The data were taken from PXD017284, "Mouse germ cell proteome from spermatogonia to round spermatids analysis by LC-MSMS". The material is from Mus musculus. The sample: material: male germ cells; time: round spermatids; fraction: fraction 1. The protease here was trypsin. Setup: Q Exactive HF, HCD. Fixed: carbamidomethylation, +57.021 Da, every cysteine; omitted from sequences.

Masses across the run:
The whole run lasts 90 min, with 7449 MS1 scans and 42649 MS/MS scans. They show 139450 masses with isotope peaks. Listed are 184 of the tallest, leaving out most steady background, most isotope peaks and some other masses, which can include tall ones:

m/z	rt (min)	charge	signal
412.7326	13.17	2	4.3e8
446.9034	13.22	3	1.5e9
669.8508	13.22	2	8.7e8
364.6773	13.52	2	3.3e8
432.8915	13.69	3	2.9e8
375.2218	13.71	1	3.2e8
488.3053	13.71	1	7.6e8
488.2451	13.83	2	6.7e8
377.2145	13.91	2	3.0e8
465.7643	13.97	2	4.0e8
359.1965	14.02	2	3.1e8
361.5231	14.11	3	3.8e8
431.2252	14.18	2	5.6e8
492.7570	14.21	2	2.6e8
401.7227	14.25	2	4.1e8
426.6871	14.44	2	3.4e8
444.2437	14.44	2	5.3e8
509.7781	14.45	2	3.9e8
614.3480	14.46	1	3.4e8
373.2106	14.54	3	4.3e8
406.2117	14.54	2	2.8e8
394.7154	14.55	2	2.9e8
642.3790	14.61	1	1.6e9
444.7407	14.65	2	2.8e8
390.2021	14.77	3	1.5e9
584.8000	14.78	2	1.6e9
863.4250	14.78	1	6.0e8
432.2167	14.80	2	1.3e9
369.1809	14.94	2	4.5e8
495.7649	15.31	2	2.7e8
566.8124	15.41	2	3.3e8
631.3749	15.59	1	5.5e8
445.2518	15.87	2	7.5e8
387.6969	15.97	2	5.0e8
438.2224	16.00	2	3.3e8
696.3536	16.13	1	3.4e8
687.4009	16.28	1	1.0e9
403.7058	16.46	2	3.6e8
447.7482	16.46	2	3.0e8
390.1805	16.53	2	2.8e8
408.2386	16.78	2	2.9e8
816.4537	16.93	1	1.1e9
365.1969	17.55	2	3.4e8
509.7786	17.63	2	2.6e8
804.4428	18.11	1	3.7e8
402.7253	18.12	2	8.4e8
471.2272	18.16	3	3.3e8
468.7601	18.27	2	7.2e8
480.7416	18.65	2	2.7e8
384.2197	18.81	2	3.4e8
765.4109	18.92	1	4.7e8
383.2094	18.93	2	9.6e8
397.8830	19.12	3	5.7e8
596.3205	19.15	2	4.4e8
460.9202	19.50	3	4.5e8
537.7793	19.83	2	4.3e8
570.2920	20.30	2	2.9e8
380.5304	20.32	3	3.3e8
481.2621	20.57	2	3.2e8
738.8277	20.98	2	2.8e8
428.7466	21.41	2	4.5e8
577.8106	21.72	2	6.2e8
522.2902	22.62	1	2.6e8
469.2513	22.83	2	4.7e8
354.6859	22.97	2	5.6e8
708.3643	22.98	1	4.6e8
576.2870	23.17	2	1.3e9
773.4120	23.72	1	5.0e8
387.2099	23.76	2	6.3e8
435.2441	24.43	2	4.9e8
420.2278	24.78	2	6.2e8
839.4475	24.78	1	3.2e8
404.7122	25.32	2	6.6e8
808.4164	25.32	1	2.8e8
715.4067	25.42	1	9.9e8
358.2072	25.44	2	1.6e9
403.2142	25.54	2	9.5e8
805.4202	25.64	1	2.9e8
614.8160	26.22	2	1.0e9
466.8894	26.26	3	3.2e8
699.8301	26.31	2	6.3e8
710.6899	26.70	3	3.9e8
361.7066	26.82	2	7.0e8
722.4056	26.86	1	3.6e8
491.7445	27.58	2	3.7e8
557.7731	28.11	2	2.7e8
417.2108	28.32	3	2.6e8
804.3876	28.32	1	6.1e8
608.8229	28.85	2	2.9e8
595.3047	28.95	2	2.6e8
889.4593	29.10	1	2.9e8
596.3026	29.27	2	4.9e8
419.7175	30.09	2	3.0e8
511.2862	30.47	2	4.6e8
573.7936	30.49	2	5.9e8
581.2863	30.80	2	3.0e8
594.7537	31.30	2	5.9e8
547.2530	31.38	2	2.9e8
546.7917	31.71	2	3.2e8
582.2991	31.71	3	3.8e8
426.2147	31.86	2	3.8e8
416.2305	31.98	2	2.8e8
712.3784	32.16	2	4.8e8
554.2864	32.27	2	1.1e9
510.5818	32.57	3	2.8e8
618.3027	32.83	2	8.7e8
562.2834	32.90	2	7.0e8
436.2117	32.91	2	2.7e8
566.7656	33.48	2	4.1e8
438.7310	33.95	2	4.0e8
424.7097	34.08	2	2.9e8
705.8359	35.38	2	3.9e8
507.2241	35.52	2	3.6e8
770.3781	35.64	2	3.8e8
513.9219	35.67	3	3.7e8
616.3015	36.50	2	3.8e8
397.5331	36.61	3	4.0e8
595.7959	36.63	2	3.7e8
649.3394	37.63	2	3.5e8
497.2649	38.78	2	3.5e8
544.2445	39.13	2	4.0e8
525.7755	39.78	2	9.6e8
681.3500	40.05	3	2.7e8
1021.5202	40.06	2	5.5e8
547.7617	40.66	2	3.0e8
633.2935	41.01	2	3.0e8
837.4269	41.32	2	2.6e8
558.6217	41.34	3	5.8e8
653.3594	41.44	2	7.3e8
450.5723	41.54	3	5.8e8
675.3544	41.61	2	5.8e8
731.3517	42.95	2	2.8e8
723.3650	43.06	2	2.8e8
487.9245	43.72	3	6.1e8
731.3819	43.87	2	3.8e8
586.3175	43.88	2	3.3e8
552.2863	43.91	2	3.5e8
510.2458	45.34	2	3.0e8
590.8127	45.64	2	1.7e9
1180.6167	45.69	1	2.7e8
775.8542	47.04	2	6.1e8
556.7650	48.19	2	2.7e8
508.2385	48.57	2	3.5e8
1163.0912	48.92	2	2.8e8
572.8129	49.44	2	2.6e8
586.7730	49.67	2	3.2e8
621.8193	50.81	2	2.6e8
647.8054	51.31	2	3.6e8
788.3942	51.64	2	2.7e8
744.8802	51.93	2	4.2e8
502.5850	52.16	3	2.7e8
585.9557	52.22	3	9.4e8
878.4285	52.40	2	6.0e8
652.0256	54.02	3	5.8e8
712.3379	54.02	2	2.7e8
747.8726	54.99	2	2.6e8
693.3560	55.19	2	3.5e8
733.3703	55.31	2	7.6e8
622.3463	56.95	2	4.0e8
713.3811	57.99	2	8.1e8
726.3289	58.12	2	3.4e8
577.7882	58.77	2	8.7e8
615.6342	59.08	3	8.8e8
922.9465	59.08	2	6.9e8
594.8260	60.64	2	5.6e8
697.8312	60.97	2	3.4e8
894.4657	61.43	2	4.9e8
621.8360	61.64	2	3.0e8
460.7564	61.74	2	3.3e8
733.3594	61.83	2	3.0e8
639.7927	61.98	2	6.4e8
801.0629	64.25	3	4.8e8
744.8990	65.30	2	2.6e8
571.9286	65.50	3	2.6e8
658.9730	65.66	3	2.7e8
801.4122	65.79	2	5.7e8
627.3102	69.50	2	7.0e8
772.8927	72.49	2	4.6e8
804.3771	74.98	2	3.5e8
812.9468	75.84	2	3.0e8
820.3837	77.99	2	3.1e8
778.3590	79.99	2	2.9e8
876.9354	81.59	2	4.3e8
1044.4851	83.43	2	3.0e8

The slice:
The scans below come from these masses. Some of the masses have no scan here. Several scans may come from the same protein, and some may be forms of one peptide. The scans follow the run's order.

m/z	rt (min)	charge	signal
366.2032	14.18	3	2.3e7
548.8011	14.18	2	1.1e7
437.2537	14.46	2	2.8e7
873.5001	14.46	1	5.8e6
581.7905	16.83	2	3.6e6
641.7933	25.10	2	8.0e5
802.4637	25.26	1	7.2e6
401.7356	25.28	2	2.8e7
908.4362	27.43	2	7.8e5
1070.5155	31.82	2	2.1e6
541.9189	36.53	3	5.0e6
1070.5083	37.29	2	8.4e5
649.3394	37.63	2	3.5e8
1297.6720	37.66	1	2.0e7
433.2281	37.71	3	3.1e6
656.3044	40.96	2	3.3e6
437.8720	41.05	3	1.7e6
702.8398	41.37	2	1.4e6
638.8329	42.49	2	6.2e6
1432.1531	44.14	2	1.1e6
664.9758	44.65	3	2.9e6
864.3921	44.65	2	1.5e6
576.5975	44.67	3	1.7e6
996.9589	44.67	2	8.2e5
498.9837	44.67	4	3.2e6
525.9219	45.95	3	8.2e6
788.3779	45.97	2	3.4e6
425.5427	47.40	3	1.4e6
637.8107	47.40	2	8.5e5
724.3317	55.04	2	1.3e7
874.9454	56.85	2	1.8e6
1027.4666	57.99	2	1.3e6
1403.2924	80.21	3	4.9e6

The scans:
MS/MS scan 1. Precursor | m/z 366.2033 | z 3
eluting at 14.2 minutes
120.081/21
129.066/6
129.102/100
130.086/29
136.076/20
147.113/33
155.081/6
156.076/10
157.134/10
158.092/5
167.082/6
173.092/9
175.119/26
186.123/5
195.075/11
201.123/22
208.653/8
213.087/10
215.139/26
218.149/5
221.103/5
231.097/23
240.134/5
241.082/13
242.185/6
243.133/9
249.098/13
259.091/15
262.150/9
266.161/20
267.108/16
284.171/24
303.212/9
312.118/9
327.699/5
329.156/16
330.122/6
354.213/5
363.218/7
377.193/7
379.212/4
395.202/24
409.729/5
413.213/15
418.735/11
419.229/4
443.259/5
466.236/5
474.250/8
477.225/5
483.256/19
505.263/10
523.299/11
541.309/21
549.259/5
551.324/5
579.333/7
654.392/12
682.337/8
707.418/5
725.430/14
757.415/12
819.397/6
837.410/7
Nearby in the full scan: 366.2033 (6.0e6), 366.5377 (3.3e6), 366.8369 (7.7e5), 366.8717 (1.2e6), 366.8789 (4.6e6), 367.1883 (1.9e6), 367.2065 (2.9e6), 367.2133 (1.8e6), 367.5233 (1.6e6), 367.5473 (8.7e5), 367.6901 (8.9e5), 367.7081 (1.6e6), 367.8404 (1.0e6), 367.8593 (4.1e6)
Ions assigned:
  129.10 y1-18
  130.09 y1-17
  147.11 y1
  215.14 a2
  243.13 b2
  262.15 y4-18^2
  266.16 y2-18
  284.17 y2
  327.70 y5^2
  354.21 y6-18^2
  363.22 y6^2
  395.20 y3-18
  413.21 y3
  418.74 y7-18^2
  419.23 y7-17^2
  483.26 y8-18^2
  523.30 y4-18
  541.31 y4
  654.39 y5
  707.42 y6-18
  725.43 y6
Putative peptide: LEEALKEHK [0.99]

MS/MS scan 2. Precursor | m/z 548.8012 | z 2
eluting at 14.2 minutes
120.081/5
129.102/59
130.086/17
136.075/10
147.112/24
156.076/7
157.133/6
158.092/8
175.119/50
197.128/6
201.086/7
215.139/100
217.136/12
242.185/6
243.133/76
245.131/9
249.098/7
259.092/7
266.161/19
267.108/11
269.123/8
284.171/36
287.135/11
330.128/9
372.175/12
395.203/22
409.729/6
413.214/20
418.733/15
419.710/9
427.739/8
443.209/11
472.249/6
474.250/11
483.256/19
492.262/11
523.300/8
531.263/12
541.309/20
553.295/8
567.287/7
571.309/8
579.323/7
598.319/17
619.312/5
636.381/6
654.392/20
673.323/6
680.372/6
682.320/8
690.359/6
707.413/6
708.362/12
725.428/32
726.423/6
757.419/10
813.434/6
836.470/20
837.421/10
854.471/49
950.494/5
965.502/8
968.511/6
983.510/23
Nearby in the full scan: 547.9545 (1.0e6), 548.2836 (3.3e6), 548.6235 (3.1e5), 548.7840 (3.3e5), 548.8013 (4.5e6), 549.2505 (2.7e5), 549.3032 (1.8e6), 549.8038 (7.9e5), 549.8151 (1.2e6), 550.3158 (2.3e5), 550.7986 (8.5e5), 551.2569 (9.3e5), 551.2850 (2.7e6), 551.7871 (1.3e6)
Same neutral mass as scan 1, at another charge and at about the same time. Shared peaks include that scan's b2, y1, y2, y3, y4, y5 and y6.
Ions assigned:
  129.10 y1-18
  130.09 y1-17
  147.11 y1
  201.09 int. EA
  215.14 a2
  242.19 int. LK
  243.13 b2
  249.10 int. EH-18
  259.09 int. EE
  266.16 y2-18
  267.11 int. EH
  284.17 y2
  330.13 int. EEA
  372.18 b3
  395.20 y3-18
  413.21 y3
  418.73 y7-18^2
  427.74 y7^2
  443.21 b4
  483.26 y8-18^2
  492.26 y8^2
  523.30 y4-18
  541.31 y4
  636.38 y5-18
  654.39 y5
  707.41 y6-18
  725.43 y6
  813.43 b7
  854.47 y7
  950.49 b8
  965.50 y8-18
  983.51 y8
Putative peptide: LEEALKEHK [0.99]

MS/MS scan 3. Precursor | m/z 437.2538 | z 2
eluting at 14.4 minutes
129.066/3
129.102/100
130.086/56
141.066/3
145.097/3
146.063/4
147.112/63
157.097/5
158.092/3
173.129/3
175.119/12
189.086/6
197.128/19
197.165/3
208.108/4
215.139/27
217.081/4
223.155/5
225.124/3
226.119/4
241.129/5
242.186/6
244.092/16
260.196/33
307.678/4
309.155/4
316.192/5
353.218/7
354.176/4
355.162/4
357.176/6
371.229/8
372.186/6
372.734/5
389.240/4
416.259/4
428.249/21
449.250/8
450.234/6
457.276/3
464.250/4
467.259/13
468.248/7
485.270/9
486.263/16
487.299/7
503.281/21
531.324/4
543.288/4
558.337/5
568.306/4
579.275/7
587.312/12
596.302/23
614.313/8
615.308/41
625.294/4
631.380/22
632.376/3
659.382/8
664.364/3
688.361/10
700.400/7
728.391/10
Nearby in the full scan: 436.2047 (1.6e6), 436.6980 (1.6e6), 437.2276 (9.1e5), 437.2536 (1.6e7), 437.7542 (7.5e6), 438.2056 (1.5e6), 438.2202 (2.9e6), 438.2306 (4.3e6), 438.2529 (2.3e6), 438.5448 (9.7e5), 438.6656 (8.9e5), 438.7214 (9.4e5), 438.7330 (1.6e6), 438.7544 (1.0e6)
Ions assigned:
  129.10 y1-18
  130.09 y1-17
  147.11 y1
  215.14 a2
  225.12 b2-18
  242.19 y2-18
  244.09 int. NE
  260.20 y2
  307.68 y5-17^2
  316.19 y5^2
  353.22 b3-18
  354.18 int. KNE-18
  357.18 int. NEI
  371.23 b3
  372.19 int. KNE
  372.73 y6^2
  389.24 y3
  428.25 p-18^2
  457.28 a4
  467.26 b4-18
  468.25 b4-17
  485.27 b4
  503.28 y4
  596.30 b5-18
  614.31 b5
  631.38 y5
Putative peptide: ELKNEIK [0.99]
Apparently also in the isolation window: SETAAAAVR, charge 2, m/z 438.23; its peaks: y1 175.12, b2 217.08, y4 416.26, y5 487.30, y6 558.34, y7 659.38

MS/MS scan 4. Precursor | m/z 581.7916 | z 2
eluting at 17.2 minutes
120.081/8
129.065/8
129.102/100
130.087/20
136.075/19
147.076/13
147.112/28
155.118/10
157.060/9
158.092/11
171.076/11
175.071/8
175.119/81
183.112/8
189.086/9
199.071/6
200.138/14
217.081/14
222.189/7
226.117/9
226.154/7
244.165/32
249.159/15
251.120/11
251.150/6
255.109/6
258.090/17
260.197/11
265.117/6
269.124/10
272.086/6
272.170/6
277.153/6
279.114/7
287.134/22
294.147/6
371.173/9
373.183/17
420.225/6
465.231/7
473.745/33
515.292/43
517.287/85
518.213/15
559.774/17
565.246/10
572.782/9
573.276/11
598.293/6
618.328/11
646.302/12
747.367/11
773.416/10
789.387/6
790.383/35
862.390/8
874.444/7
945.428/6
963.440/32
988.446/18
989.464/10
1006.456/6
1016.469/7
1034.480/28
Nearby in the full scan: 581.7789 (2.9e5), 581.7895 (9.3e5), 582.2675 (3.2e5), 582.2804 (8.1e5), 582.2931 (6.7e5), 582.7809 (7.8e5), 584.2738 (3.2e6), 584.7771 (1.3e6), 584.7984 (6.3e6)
Ions assigned:
  129.10 y1-18
  130.09 y1-17
  147.11 y1
  183.11 b2-17
  200.14 b2
  260.20 y2
  371.17 int. PCL
  420.23 y3
  572.78 p-18^2
  573.28 p-17^2
  618.33 y5
  646.30 b6
  747.37 y6
  862.39 y7
  945.43 y8-18
  963.44 y8
  1016.47 b9
  1034.48 y9
Putative peptide: KATDETPCLK [0.99]

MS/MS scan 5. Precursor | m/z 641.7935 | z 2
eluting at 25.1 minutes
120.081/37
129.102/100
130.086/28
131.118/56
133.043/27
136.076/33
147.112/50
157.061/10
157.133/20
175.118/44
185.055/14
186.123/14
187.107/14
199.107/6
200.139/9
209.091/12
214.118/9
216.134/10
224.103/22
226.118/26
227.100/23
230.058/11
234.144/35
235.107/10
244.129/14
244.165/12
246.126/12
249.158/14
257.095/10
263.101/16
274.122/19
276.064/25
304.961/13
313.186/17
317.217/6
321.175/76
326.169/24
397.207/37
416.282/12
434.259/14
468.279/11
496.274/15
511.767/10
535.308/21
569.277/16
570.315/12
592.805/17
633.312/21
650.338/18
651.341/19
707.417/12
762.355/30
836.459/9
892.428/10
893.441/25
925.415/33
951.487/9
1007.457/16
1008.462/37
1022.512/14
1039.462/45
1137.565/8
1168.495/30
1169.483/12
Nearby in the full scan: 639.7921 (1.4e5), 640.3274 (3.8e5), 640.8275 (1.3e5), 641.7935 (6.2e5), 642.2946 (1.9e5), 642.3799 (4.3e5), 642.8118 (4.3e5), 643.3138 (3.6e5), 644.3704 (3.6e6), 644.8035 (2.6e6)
Ions assigned:
  133.04 imm. C(cam)
  136.08 imm. Y
  175.12 y1
  216.13 a2
  226.12 b2-18
  227.10 b2-17
  244.13 b2
  633.31 y5
  762.36 y6
  925.42 y7
  1039.46 y8
Putative peptide: DKNYENALCR [0.98]

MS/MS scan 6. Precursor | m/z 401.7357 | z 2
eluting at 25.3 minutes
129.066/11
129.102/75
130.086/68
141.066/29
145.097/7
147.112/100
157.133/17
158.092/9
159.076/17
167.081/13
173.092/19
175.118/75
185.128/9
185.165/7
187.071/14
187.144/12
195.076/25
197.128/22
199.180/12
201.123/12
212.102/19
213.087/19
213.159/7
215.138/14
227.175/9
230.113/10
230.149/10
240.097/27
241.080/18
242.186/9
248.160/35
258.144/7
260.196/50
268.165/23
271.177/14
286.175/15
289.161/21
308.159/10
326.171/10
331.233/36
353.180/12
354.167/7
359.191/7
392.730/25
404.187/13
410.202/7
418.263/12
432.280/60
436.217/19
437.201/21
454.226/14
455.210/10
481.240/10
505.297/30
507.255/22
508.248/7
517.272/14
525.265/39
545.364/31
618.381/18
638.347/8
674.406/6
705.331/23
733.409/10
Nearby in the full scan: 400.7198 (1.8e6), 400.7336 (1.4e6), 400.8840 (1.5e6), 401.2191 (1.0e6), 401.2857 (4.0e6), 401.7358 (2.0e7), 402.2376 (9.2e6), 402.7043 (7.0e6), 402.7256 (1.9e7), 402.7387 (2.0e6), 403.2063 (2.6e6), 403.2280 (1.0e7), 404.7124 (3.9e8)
Ions assigned:
  129.10 y1-18
  130.09 y1-17
  147.11 y1
  230.11 a2
  240.10 b2-18
  241.08 b2-17
  242.19 y2-18
  260.20 y2
  268.17 int. LTA-18
  286.18 int. LTA
  331.23 y3
  353.18 b3-18
  354.17 b3-17
  392.73 p-18^2
  432.28 y4
  454.23 b4-18
  455.21 b4-17
  525.27 b5-18
  545.36 y5
  638.35 b6-18
  674.41 y6
Putative peptide: QELTALK [0.99]

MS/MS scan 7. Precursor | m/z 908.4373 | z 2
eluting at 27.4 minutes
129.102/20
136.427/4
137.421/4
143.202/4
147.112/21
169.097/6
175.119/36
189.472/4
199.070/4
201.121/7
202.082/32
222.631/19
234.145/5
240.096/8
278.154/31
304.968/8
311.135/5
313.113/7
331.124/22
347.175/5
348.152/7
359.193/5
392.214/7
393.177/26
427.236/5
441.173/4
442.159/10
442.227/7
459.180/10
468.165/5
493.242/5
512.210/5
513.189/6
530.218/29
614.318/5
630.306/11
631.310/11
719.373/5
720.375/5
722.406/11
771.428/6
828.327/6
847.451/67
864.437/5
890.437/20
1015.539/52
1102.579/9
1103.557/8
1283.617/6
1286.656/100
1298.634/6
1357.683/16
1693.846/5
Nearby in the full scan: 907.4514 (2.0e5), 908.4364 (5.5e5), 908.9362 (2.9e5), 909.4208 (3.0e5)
Ions assigned:
  129.10 y1-18
  147.11 y1
  169.10 int. AP
  201.12 int. SL
  202.08 b2
  234.15 y2
  313.11 b3-18
  331.12 b3
  359.19 int. GTSL
  392.21 y4
  441.17 b4-18
  442.16 b4-17
  459.18 b4
  512.21 b5-18
  513.19 b5-17
  530.22 b5
  847.45 y9
  1015.54 y11
  1102.58 y12
  1286.66 y14
  1357.68 y15
Putative peptide: NSEQAPSSPAPGTSLSASK [0.99]

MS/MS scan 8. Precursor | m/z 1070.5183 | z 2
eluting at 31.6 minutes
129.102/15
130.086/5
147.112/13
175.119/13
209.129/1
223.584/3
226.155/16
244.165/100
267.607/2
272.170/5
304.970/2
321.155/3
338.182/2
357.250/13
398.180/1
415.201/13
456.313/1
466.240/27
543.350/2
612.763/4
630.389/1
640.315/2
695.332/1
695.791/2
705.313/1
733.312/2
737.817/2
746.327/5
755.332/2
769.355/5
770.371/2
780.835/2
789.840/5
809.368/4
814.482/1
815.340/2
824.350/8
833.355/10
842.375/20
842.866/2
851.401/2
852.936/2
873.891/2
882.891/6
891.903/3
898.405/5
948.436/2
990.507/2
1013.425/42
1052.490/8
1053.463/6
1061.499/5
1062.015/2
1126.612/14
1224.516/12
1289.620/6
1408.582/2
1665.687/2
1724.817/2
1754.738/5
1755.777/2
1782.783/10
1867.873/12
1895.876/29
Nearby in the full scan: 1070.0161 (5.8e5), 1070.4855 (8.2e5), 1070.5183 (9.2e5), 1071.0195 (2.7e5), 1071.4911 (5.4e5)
Ions assigned:
  129.10 y1-18
  130.09 y1-17
  147.11 y1
  226.16 y2-18
  244.17 y2
  357.25 y3
  398.18 b4-17
  415.20 b4
  456.31 y4
  543.35 y5
  612.76 b12^2
  630.39 y6
  640.32 b6
  695.79 b14-18^2
  746.33 b15-18^2
  755.33 b15^2
  769.36 b7
  789.84 b16-18^2
  833.36 b17-18^2
  842.38 b17^2
  882.89 b18-18^2
  891.90 b18^2
  898.41 b8
  948.44 b19^2
  1013.43 b9
  1061.50 p-17^2
  1126.61 y12
  1224.52 b12
  1408.58 b14
  1665.69 b17-18
  1724.82 y17
  1782.78 b18
  1867.87 a19
  1895.88 b19
Putative peptide: NSGRPQEEDGPGPSTSSVIPK as its M+1 isotope [0.99]

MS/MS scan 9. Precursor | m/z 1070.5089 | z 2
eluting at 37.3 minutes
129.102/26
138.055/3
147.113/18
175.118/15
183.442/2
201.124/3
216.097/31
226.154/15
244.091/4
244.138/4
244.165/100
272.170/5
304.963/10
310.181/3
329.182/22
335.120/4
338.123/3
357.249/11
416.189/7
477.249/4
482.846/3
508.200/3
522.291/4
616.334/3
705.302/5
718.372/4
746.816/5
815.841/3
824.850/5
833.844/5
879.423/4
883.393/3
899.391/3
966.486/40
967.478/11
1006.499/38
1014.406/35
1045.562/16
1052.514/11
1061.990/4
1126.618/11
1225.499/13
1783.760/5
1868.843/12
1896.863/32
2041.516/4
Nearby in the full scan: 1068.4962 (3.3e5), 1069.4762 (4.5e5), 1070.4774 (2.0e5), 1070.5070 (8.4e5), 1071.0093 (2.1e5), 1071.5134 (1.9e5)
Ions assigned:
  129.10 y1-18
  147.11 y1
  226.15 y2-18
  244.17 y2
  357.25 y3
  416.19 b4
  705.30 b14^2
  746.82 b15-18^2
  833.84 b17-18^2
  883.39 b18-18^2
  899.39 b8
  1014.41 b9
  1061.99 p-17^2
  1126.62 y12
  1225.50 b12
  1783.76 b18
  1896.86 b19
Putative peptide: N[+0.9840]SGRPQEEDGPGPSTSSVIPK [0.85]

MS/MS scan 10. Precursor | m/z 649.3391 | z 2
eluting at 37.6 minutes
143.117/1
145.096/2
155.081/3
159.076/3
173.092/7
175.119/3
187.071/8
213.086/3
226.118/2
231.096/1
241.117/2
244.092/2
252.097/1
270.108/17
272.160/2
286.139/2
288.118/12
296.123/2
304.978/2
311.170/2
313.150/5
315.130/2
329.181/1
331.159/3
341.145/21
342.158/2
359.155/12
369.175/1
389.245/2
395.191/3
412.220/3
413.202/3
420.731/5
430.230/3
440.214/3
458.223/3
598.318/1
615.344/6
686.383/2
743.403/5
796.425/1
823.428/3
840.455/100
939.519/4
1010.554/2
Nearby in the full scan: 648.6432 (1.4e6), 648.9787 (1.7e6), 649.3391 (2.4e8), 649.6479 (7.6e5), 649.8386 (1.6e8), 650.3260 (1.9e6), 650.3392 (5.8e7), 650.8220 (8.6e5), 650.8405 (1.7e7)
Ions assigned:
  145.10 int. TA-28
  155.08 int. PG
  159.08 a2
  173.09 int. TA
  175.12 y1
  187.07 b2
  213.09 int. ET-18
  226.12 int. PGA
  231.10 int. ET
  270.11 b3-18
  272.16 int. TAV
  288.12 b3
  331.16 a4
  341.15 b4-18
  359.16 b4
  389.25 y3
  412.22 y8-17^2
  420.73 y8^2
  430.23 a5
  440.21 b5-18
  458.22 b5
  598.32 y5-17
  615.34 y5
  686.38 y6
  743.40 y7
  823.43 y8-17
  840.46 y8
  939.52 y9
  1010.55 y10
Putative peptide: GETAVPGAPETLR [0.99]

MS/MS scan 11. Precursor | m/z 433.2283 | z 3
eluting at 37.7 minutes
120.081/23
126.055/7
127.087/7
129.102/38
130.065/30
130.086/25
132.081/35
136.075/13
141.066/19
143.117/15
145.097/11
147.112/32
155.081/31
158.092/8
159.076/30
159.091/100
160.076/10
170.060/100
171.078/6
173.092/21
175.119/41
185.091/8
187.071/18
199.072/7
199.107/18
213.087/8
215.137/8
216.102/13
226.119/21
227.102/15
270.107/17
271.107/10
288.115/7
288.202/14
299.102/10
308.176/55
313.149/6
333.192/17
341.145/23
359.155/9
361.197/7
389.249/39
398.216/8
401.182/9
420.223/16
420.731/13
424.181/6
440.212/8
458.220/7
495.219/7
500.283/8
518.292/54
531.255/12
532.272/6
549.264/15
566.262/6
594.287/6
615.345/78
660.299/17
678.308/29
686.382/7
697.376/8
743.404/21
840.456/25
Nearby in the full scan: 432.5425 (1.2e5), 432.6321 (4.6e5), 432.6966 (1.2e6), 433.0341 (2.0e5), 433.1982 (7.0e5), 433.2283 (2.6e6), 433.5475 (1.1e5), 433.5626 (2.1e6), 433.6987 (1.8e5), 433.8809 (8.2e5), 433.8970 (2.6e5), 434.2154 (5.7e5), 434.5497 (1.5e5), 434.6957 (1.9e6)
Same neutral mass as scan 10, at another charge and at about the same time. Shared peaks include that scan's b5, y1, y3, y5, y6, y7, y8 and y8^2.
Ions assigned:
  158.09 y1-17
  159.08 a2
  175.12 y1
  187.07 b2
  226.12 int. PGA
  270.11 b3-18
  288.12 b3
  288.20 y2
  308.18 y5^2
  341.15 b4-18
  359.16 b4
  389.25 y3
  420.73 y8^2
  440.21 b5-18
  458.22 b5
  500.28 y4-18
  518.29 y4
  594.29 b7-18
  615.35 y5
  686.38 y6
  743.40 y7
  840.46 y8
Putative peptide: GETAVPGAPETLR [0.99]

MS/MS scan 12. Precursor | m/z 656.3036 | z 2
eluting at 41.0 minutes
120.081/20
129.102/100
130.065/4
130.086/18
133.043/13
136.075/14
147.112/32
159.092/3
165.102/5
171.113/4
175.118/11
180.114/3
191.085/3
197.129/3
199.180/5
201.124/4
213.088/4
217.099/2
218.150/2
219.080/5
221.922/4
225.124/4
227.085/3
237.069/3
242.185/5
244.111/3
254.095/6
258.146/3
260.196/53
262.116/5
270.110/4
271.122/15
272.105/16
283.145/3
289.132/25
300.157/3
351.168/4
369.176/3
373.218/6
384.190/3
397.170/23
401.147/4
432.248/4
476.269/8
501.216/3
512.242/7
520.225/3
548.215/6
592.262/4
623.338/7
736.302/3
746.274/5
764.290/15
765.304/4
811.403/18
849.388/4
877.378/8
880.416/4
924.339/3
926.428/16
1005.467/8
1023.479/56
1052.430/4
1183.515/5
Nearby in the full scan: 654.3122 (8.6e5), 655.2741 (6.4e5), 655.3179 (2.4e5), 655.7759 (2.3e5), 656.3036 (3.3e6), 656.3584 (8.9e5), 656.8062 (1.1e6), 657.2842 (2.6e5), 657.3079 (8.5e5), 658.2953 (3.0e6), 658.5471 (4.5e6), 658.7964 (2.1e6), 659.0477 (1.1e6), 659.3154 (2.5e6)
Ions assigned:
  120.08 imm. F
  129.10 y1-18
  130.09 y1-17
  133.04 imm. C(cam)
  147.11 y1
  213.09 int. PN[+0.9840]
  242.19 y2-18
  260.20 y2
  270.11 int. PN[+0.9840]G
  271.12 b2-18
  272.11 b2-17
  289.13 b2
  369.18 y6-17^2
  401.15 int. PN[+0.9840]GM
  476.27 y4
  501.22 b4
  512.24 y9^2
  548.22 int. PN[+0.9840]GMF
  592.26 y10^2
  623.34 y5
  811.40 y7
  926.43 y8
  1005.47 y9-18
  1023.48 y9
  1183.52 y10
Putative peptide: KCPN[+0.9840]GMFSEIK [0.99]

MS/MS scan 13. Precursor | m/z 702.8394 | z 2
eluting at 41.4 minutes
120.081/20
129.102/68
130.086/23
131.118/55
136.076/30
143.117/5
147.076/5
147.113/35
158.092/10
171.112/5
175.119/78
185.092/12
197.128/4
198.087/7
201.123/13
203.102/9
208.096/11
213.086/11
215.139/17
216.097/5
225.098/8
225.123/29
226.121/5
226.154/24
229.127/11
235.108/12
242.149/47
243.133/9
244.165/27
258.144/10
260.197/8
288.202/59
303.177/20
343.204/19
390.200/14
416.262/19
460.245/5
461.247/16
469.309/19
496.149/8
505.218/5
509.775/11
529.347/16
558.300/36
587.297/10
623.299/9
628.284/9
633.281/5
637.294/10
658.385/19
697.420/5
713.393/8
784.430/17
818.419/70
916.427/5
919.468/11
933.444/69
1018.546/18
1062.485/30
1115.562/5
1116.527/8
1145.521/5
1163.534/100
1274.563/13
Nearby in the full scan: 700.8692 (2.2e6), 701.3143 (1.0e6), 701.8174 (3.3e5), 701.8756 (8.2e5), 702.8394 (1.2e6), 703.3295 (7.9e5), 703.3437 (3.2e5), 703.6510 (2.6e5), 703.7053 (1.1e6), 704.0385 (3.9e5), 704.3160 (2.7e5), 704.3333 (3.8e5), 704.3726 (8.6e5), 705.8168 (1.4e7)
Ions assigned:
  158.09 y1-17
  175.12 y1
  215.14 int. EL-28
  225.12 b2-17
  242.15 b2
  243.13 int. EL
  303.18 y2
  416.26 y3
  529.35 y4
  637.29 y10-18^2
  658.39 y5
  818.42 y6
  933.44 y7
  1062.49 y8
  1145.52 y9-18
  1163.53 y9
  1274.56 y10-17
Putative peptide: LQTEN[+0.9840]CELLQR [0.99]

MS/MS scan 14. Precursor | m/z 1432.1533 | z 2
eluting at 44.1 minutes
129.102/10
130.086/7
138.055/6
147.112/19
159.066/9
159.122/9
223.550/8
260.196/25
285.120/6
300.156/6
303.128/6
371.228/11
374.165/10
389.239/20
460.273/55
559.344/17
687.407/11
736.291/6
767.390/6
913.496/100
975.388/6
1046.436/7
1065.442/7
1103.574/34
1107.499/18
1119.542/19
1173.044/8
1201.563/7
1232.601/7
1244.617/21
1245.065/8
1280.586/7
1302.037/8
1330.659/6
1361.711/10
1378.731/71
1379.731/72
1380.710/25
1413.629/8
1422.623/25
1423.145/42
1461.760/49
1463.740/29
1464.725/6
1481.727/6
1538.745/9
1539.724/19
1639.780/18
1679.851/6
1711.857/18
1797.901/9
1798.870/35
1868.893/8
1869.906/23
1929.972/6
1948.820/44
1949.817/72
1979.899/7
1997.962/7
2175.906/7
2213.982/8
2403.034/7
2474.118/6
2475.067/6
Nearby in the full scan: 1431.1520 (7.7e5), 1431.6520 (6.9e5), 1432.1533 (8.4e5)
Ions assigned:
  129.10 y1-18
  130.09 y1-17
  147.11 y1
  260.20 y2
  285.12 b3-18
  300.16 int. VAE
  303.13 b3
  371.23 y3-18
  374.17 b4
  389.24 y3
  460.27 y4
  559.34 y5
  687.41 y6
  736.29 b8
  913.50 y8
  975.39 b19^2
  1107.50 y20^2
  1173.04 y21^2
  1201.56 y22^2
  1245.07 y23^2
  1280.59 y24^2
  1302.04 b25^2
  1361.71 y12-17
  1378.73 y12
  1379.73 y12 isotope
  1422.62 p-18^2
  1423.15 p-17^2
  1538.75 y13
  1639.78 y14
  1797.90 y16
  1868.89 y17
  1869.91 y17 isotope
  1949.82 b19
  1997.96 y18
  2175.91 b21
  2403.03 b23
Putative peptide: SSQASGMSEQ[+0.9840]ASATCPPRDPEQVAELK as its M+1 isotope [0.90]

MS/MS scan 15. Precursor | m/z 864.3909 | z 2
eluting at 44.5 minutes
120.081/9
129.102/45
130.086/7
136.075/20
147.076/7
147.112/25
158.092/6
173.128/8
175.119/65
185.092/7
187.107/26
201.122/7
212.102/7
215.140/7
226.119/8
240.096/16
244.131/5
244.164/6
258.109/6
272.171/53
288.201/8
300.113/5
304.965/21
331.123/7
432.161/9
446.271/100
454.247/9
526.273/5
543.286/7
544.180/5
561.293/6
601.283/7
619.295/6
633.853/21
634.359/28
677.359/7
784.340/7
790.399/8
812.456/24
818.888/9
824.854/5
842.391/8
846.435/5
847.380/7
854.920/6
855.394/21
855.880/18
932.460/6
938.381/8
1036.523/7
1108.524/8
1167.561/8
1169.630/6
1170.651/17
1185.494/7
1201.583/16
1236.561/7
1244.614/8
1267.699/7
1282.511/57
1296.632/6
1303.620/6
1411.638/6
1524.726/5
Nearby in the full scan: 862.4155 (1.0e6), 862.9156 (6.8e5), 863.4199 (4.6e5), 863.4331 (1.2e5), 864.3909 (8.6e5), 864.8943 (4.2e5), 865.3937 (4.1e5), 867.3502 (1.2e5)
Ions assigned:
  120.08 imm. F
  158.09 y1-17
  173.13 int. VT-28
  175.12 y1
  201.12 int. VT
  215.14 int. TI
  288.20 y2
  300.11 b2-17
  331.12 int. GN[+0.9840]GT
  432.16 b3
  446.27 y4
  543.29 y5-18
  544.18 b4-17
  561.29 y5
  601.28 y6-17
  790.40 y8
  855.39 p-18^2
  855.88 p-17^2
  938.38 b7
  1036.52 y10
  1167.56 y11
  1282.51 b11
  1296.63 y12
  1411.64 y13
Putative peptide: CRDEMFVTAGN[+0.9840]GTIR [0.99]

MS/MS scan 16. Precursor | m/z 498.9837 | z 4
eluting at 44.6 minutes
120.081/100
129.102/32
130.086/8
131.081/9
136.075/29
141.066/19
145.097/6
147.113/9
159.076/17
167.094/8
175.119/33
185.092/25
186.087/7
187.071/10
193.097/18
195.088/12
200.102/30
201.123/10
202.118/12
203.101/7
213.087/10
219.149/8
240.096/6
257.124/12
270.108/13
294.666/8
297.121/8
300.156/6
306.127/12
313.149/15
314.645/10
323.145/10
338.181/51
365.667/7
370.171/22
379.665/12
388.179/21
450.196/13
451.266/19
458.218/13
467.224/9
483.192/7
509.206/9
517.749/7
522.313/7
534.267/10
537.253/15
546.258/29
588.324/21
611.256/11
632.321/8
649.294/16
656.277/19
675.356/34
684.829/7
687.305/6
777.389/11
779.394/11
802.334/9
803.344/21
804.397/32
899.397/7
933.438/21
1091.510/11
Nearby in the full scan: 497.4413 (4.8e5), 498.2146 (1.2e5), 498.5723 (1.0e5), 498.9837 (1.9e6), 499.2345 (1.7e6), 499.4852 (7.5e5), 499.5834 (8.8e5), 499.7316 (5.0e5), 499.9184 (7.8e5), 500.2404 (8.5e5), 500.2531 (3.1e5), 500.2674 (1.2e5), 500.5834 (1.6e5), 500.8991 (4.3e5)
Ions assigned:
  120.08 imm. F
  136.08 imm. Y
  159.08 a2
  167.09 int. GH-28
  175.12 y1
  187.07 b2
  195.09 int. GH
  294.67 y4^2
  323.15 int. GHQ
  338.18 y2
  451.27 y3
  458.22 y7-18^2
  467.22 y7^2
  509.21 b5
  517.75 y8^2
  537.25 y9-18^2
  546.26 y9^2
  588.32 y4
  656.28 b6
  675.36 y5
  803.34 b7
  804.40 y6
  933.44 y7
  1091.51 y9
Putative peptide: GEGHQFFVGTEESHIYR [0.99]

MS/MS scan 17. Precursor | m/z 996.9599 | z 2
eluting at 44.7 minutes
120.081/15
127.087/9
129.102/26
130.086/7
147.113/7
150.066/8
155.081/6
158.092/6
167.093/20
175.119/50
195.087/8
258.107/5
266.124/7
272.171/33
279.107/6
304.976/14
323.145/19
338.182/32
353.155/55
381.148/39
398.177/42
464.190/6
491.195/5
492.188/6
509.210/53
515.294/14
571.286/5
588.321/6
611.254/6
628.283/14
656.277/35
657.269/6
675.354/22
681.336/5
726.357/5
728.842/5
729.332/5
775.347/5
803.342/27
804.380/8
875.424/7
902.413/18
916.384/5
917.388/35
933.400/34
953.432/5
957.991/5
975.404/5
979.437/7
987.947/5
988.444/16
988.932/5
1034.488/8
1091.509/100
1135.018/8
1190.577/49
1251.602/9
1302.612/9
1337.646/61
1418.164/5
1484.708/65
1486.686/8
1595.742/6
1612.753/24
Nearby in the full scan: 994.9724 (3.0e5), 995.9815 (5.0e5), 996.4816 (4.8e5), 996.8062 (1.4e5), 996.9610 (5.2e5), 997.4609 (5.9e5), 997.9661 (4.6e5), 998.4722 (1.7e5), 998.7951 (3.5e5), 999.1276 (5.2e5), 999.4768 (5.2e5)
The same neutral mass as scan 16, in a different charge state and at about the same time. Shared peaks include that scan's b5, b6, b7, y1, y2, y4, y5 and y9.
Ions assigned:
  120.08 imm. F
  158.09 y1-17
  167.09 int. GH-28
  175.12 y1
  195.09 int. GH
  266.12 int. HQ
  323.15 int. GHQ
  338.18 y2
  353.16 a4
  381.15 b4
  491.20 b5-18
  509.21 b5
  588.32 y4
  628.28 a6
  656.28 b6
  675.35 y5
  775.35 a7
  803.34 b7
  875.42 y14^2
  902.41 b8
  987.95 p-18^2
  988.44 p-17^2
  1034.49 y8
  1091.51 y9
  1190.58 y10
  1337.65 y11
  1484.71 y12
  1595.74 y13-17
Putative peptide: GEGHQFFVGTEESHIYR [0.99]

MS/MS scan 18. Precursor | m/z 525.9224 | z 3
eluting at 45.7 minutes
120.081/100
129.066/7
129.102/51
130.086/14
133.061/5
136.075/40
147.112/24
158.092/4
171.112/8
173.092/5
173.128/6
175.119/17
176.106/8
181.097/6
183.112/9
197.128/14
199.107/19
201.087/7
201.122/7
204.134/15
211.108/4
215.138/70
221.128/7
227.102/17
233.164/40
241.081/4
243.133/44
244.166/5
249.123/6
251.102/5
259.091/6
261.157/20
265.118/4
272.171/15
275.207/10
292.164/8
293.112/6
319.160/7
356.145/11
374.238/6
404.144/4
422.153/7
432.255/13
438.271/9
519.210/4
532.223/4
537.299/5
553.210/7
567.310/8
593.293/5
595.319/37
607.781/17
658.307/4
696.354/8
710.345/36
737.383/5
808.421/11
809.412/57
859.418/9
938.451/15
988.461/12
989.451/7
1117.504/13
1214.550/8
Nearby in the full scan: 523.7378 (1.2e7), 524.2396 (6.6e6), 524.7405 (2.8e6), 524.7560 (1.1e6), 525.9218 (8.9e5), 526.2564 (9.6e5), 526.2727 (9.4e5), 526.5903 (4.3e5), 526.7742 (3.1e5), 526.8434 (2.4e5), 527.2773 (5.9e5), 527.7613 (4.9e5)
Ions assigned:
  120.08 imm. F
  129.10 y1-18
  130.09 y1-17
  136.08 imm. Y
  147.11 y1
  233.16 a2
  261.16 b2
  275.21 y2
  356.15 int. PEE
  404.14 int. EEY-18
  422.15 int. EEY
  438.27 y3
  519.21 int. PEEY
  567.31 y4
  607.78 y9^2
  658.31 y10^2
  696.35 y5
  859.42 y6
  988.46 y7
  1117.50 y8
  1214.55 y9
Putative peptide: LFTPEEYEEYKK [0.99]

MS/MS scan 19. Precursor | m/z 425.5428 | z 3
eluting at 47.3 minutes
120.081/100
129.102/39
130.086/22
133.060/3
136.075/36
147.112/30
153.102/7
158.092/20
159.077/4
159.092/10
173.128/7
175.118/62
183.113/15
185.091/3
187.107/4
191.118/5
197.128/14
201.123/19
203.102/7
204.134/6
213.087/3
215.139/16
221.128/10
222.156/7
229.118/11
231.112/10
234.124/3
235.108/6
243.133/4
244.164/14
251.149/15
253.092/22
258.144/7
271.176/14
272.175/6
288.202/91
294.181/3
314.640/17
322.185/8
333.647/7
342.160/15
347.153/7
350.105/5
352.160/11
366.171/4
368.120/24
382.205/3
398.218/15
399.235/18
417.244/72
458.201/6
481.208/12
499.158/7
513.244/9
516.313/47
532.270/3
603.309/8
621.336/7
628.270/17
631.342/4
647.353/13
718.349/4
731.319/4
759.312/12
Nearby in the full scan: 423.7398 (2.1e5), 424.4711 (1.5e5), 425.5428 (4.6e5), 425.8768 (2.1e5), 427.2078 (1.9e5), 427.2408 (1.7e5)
Ions assigned:
  120.08 imm. F
  158.09 y1-17
  175.12 y1
  201.12 int. VE-28
  215.14 int. EI-28
  229.12 int. VE
  243.13 int. EI
  251.15 int. LH
  253.09 int. HD
  271.18 y2-17
  288.20 y2
  314.64 b5^2
  368.12 int. HDN[+0.9840]
  398.22 b3
  399.24 y3-18
  417.24 y3
  499.16 int. HDN[+0.9840]M
  513.24 b4
  516.31 y4
  628.27 b5
  647.35 y5
  731.32 a6
  759.31 b6
Putative peptide: FLHDN[+0.9840]MVEIR [0.99]

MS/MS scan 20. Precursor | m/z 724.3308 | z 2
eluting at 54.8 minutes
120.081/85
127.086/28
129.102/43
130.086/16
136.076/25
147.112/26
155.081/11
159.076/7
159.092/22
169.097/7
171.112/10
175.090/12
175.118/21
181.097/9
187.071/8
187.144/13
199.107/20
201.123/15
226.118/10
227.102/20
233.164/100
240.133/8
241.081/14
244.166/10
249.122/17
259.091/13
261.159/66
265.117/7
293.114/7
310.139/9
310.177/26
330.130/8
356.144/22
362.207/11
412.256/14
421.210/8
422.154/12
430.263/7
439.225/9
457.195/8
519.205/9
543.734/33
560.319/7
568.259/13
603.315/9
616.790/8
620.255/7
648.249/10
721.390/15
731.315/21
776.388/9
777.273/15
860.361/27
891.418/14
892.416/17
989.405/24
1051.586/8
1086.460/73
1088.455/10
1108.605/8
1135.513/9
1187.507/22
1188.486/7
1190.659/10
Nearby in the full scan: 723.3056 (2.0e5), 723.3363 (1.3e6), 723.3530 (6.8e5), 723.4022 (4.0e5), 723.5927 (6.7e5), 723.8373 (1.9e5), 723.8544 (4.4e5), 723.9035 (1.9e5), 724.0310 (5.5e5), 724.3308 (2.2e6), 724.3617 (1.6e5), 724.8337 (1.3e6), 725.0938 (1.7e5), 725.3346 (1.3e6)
Relative to scan 18, this peptide measures about 128.10 Da lighter. The peaks in common include that scan's b2 and y1. Moved by the same mass: that scan's y3 to 310.18 (y2 here), y5 to 568.26 (y4 here), y6 to 731.32 (y5 here), y7 to 860.36 (y6 here), y8 to 989.41 (y7 here).
Ions assigned:
  120.08 imm. F
  129.10 y1-18
  130.09 y1-17
  136.08 imm. Y
  147.11 y1
  171.11 int. TP-28
  181.10 int. TP-18
  199.11 int. TP
  227.10 int. PE
  233.16 a2
  241.08 int. EE-18
  249.12 int. FT
  259.09 int. EE
  261.16 b2
  265.12 int. EY-28
  293.11 int. EY
  310.18 y2
  356.14 int. PEE
  362.21 b3
  421.21 y3-18
  422.15 int. EEY
  457.20 int. TPEE
  519.21 int. PEEY
  543.73 y8^2
  568.26 y4
  648.25 int. PEEYE
  731.32 y5
  860.36 y6
  989.41 y7
  1086.46 y8
  1187.51 y9
Putative peptide: LFTPEEYEEYK [0.99]

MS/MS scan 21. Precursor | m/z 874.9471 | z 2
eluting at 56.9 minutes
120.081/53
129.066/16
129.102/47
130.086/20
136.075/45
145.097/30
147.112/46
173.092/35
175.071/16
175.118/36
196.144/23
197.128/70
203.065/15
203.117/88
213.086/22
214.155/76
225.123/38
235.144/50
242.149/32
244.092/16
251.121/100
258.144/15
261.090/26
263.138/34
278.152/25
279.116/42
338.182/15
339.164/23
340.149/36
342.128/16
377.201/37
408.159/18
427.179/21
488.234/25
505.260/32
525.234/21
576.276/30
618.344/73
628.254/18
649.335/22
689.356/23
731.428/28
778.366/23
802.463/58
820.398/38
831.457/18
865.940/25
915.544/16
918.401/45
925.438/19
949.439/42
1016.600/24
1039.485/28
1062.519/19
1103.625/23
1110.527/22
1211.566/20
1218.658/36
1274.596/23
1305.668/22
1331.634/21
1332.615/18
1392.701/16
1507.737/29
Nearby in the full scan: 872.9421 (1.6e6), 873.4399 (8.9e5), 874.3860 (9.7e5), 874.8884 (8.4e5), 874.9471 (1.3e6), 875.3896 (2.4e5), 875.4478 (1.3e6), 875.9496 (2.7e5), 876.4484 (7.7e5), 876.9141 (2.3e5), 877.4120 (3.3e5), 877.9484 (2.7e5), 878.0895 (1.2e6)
Ions assigned:
  129.10 y1-18
  130.09 y1-17
  147.11 y1
  214.16 a2
  225.12 b2-17
  242.15 b2
  258.14 y2-18
  339.16 b3-18
  340.15 b3-17
  377.20 y3
  427.18 b4-17
  488.23 y4-17
  505.26 y4
  618.34 y5
  628.25 b6-18
  731.43 y6
  802.46 y7
  865.94 p-18^2
  915.54 y8
  1016.60 y9
  1103.63 y10
  1218.66 y11
  1392.70 y13
  1507.74 y14
Putative peptide: QLDSSN[+0.9840]STIAILQTEK [0.99]

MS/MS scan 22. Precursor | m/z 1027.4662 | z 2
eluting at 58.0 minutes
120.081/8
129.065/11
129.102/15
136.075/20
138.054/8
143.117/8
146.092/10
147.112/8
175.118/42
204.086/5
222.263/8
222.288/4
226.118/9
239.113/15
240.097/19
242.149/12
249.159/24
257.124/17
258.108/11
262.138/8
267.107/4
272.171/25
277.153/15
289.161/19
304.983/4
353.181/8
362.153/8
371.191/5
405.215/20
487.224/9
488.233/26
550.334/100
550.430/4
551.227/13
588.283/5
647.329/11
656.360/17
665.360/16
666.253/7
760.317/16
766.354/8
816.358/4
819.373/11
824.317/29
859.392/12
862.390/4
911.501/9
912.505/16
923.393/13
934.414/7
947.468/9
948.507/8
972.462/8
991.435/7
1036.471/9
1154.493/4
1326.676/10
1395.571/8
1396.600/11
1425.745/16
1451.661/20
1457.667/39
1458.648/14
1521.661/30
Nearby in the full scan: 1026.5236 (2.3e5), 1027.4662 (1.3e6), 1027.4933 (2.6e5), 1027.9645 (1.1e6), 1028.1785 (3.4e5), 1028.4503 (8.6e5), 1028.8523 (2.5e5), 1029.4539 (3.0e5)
Ions assigned:
  136.08 imm. Y
  175.12 y1
  249.16 a2
  277.15 b2
  289.16 y2
  405.22 b3
  487.22 y4-64
  551.23 y4
  666.25 y5
  760.32 y7-64
  816.36 y14-18^2
  824.32 y7
  859.39 y8-64
  923.39 y8
  1036.47 y9
  1457.67 y13-64
  1521.66 y13
Putative peptide: YLQQPDCLLVGTN[+0.9840]M[+15.9949]DNR [0.98]

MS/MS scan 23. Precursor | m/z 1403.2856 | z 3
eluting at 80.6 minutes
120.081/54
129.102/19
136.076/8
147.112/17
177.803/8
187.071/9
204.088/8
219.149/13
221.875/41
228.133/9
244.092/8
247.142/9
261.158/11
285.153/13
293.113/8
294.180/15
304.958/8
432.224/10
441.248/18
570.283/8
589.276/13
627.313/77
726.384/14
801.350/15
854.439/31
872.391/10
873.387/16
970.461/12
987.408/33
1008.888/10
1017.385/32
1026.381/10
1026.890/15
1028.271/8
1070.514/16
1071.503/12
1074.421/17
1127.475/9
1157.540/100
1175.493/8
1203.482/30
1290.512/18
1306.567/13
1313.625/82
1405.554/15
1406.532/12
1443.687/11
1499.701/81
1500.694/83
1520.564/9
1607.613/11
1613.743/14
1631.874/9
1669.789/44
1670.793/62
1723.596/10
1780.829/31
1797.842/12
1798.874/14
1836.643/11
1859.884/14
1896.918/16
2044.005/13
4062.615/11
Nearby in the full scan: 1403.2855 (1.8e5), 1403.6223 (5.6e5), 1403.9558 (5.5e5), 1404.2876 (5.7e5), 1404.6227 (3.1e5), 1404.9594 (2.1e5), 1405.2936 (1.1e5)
Ions assigned:
  120.08 imm. F
  129.10 y1-18
  136.08 imm. Y
  147.11 y1
  187.07 int. DA
  219.15 int. FV-28
  228.13 int. VQ
  244.09 int. DQ
  247.14 int. FV
  261.16 int. IF
  285.15 int. VQG
  294.18 y2
  432.22 int. FVQG
  441.25 y3
  570.28 y4
  589.28 b5
  627.31 y5
  726.38 y6
  801.35 b7
  854.44 y7
  872.39 b8
  987.41 b9
  1017.39 b19-18^2
  1026.38 b19^2
  1026.89 b19^2 isotope
  1070.51 y9
  1074.42 b20-17^2
  1157.54 y10
  1175.49 a11
  1203.48 b11
  1290.51 b12
  1313.63 y12
  1405.55 b13
  1499.70 y14
  1500.69 y14 isotope
  1520.56 b14
  1607.61 b15
  1669.79 y16
  1670.79 y16 isotope
  1780.83 y17-17
  1797.84 y17
  1836.64 b17
  1896.92 y18
  2044.01 y19
Putative peptide: DYGPRPDADSESDN[+0.9840]SDNNTIFVQGLGEGVSTDQVGEFFK [0.85]

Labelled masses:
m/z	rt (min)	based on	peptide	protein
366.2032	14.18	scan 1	LEEALKEHK	Cfap52
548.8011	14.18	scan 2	LEEALKEHK	Cfap52
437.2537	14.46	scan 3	ELKNEIK	Uso1
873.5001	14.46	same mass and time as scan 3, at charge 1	ELKNEIK	Uso1
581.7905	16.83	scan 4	KATDETPCLK	Lig3
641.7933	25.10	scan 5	DKNYENALCR	Cox19
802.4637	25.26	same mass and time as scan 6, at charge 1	QELTALK	Uso1
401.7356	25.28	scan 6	QELTALK	Uso1
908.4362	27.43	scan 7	NSEQAPSSPAPGTSLSASK	Lig3
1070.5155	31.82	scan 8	NSGRPQEEDGPGPSTSSVIPK as its M+1 isotope	Selenos
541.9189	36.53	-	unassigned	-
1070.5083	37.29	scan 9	N[+0.9840]SGRPQEEDGPGPSTSSVIPK	Selenos
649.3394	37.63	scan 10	GETAVPGAPETLR	Pgp
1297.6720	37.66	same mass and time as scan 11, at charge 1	GETAVPGAPETLR	Pgp
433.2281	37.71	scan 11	GETAVPGAPETLR	Pgp
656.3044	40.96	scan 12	KCPN[+0.9840]GMFSEIK	Lig3
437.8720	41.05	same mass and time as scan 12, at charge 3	KCPN[+0.9840]GMFSEIK	Lig3
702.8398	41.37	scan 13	LQTEN[+0.9840]CELLQR	Uso1
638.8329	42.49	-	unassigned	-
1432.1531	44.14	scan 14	SSQASGMSEQ[+0.9840]ASATCPPRDPEQVAELK as its M+1 isotope	Uso1
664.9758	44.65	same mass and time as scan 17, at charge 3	GEGHQFFVGTEESHIYR	Cfap52
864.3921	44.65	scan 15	CRDEMFVTAGN[+0.9840]GTIR	Cfap52
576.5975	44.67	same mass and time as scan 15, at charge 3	CRDEMFVTAGN[+0.9840]GTIR	Cfap52
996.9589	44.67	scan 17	GEGHQFFVGTEESHIYR	Cfap52
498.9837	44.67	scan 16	GEGHQFFVGTEESHIYR	Cfap52
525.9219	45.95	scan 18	LFTPEEYEEYKK	Fam221a
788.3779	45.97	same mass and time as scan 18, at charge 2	LFTPEEYEEYKK	Fam221a
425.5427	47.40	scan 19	FLHDN[+0.9840]MVEIR	Lig3
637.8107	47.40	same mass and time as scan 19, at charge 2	FLHDN[+0.9840]MVEIR	Lig3
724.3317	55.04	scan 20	LFTPEEYEEYK	Fam221a
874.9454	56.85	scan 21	QLDSSN[+0.9840]STIAILQTEK	Uso1
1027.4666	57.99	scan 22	YLQQPDCLLVGTN[+0.9840]M[+15.9949]DNR	Pgp
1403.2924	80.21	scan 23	DYGPRPDADSESDN[+0.9840]SDNNTIFVQGLGEGVSTDQVGEFFK	Taf15

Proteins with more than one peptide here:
- Scans 1, 2, 15, 16 and 17: 3 peptides of Cilia- and flagella-associated protein 52 (Cfap52, Q5F201). These scans cover residues 169-183, 300-316 and 453-461 of its 620 residues.
- Scans 3, 6, 13, 14 and 21: 5 peptides of General vesicular transport factor p115 (Uso1, Q9Z1Z0). These scans cover residues 765-798, 811-821, 859-865 and 877-892 of its 959 residues.
- Scans 4, 7, 12 and 19: 4 peptides of DNA ligase 3 (Lig3, P97386). These scans cover residues 237-255, 503-513, 621-630 and 928-937 of its 1015 residues.
- Scans 10, 11 and 22: 2 peptides of Glycerol-3-phosphate phosphatase (Pgp, Q8CHP8). These scans cover residues 42-54 and 187-203 of its 321 residues.
- Scans 18 and 20: 2 peptides of Protein FAM221A (Fam221a, Q8C790). These scans cover residues 32-43 of its 301 residues.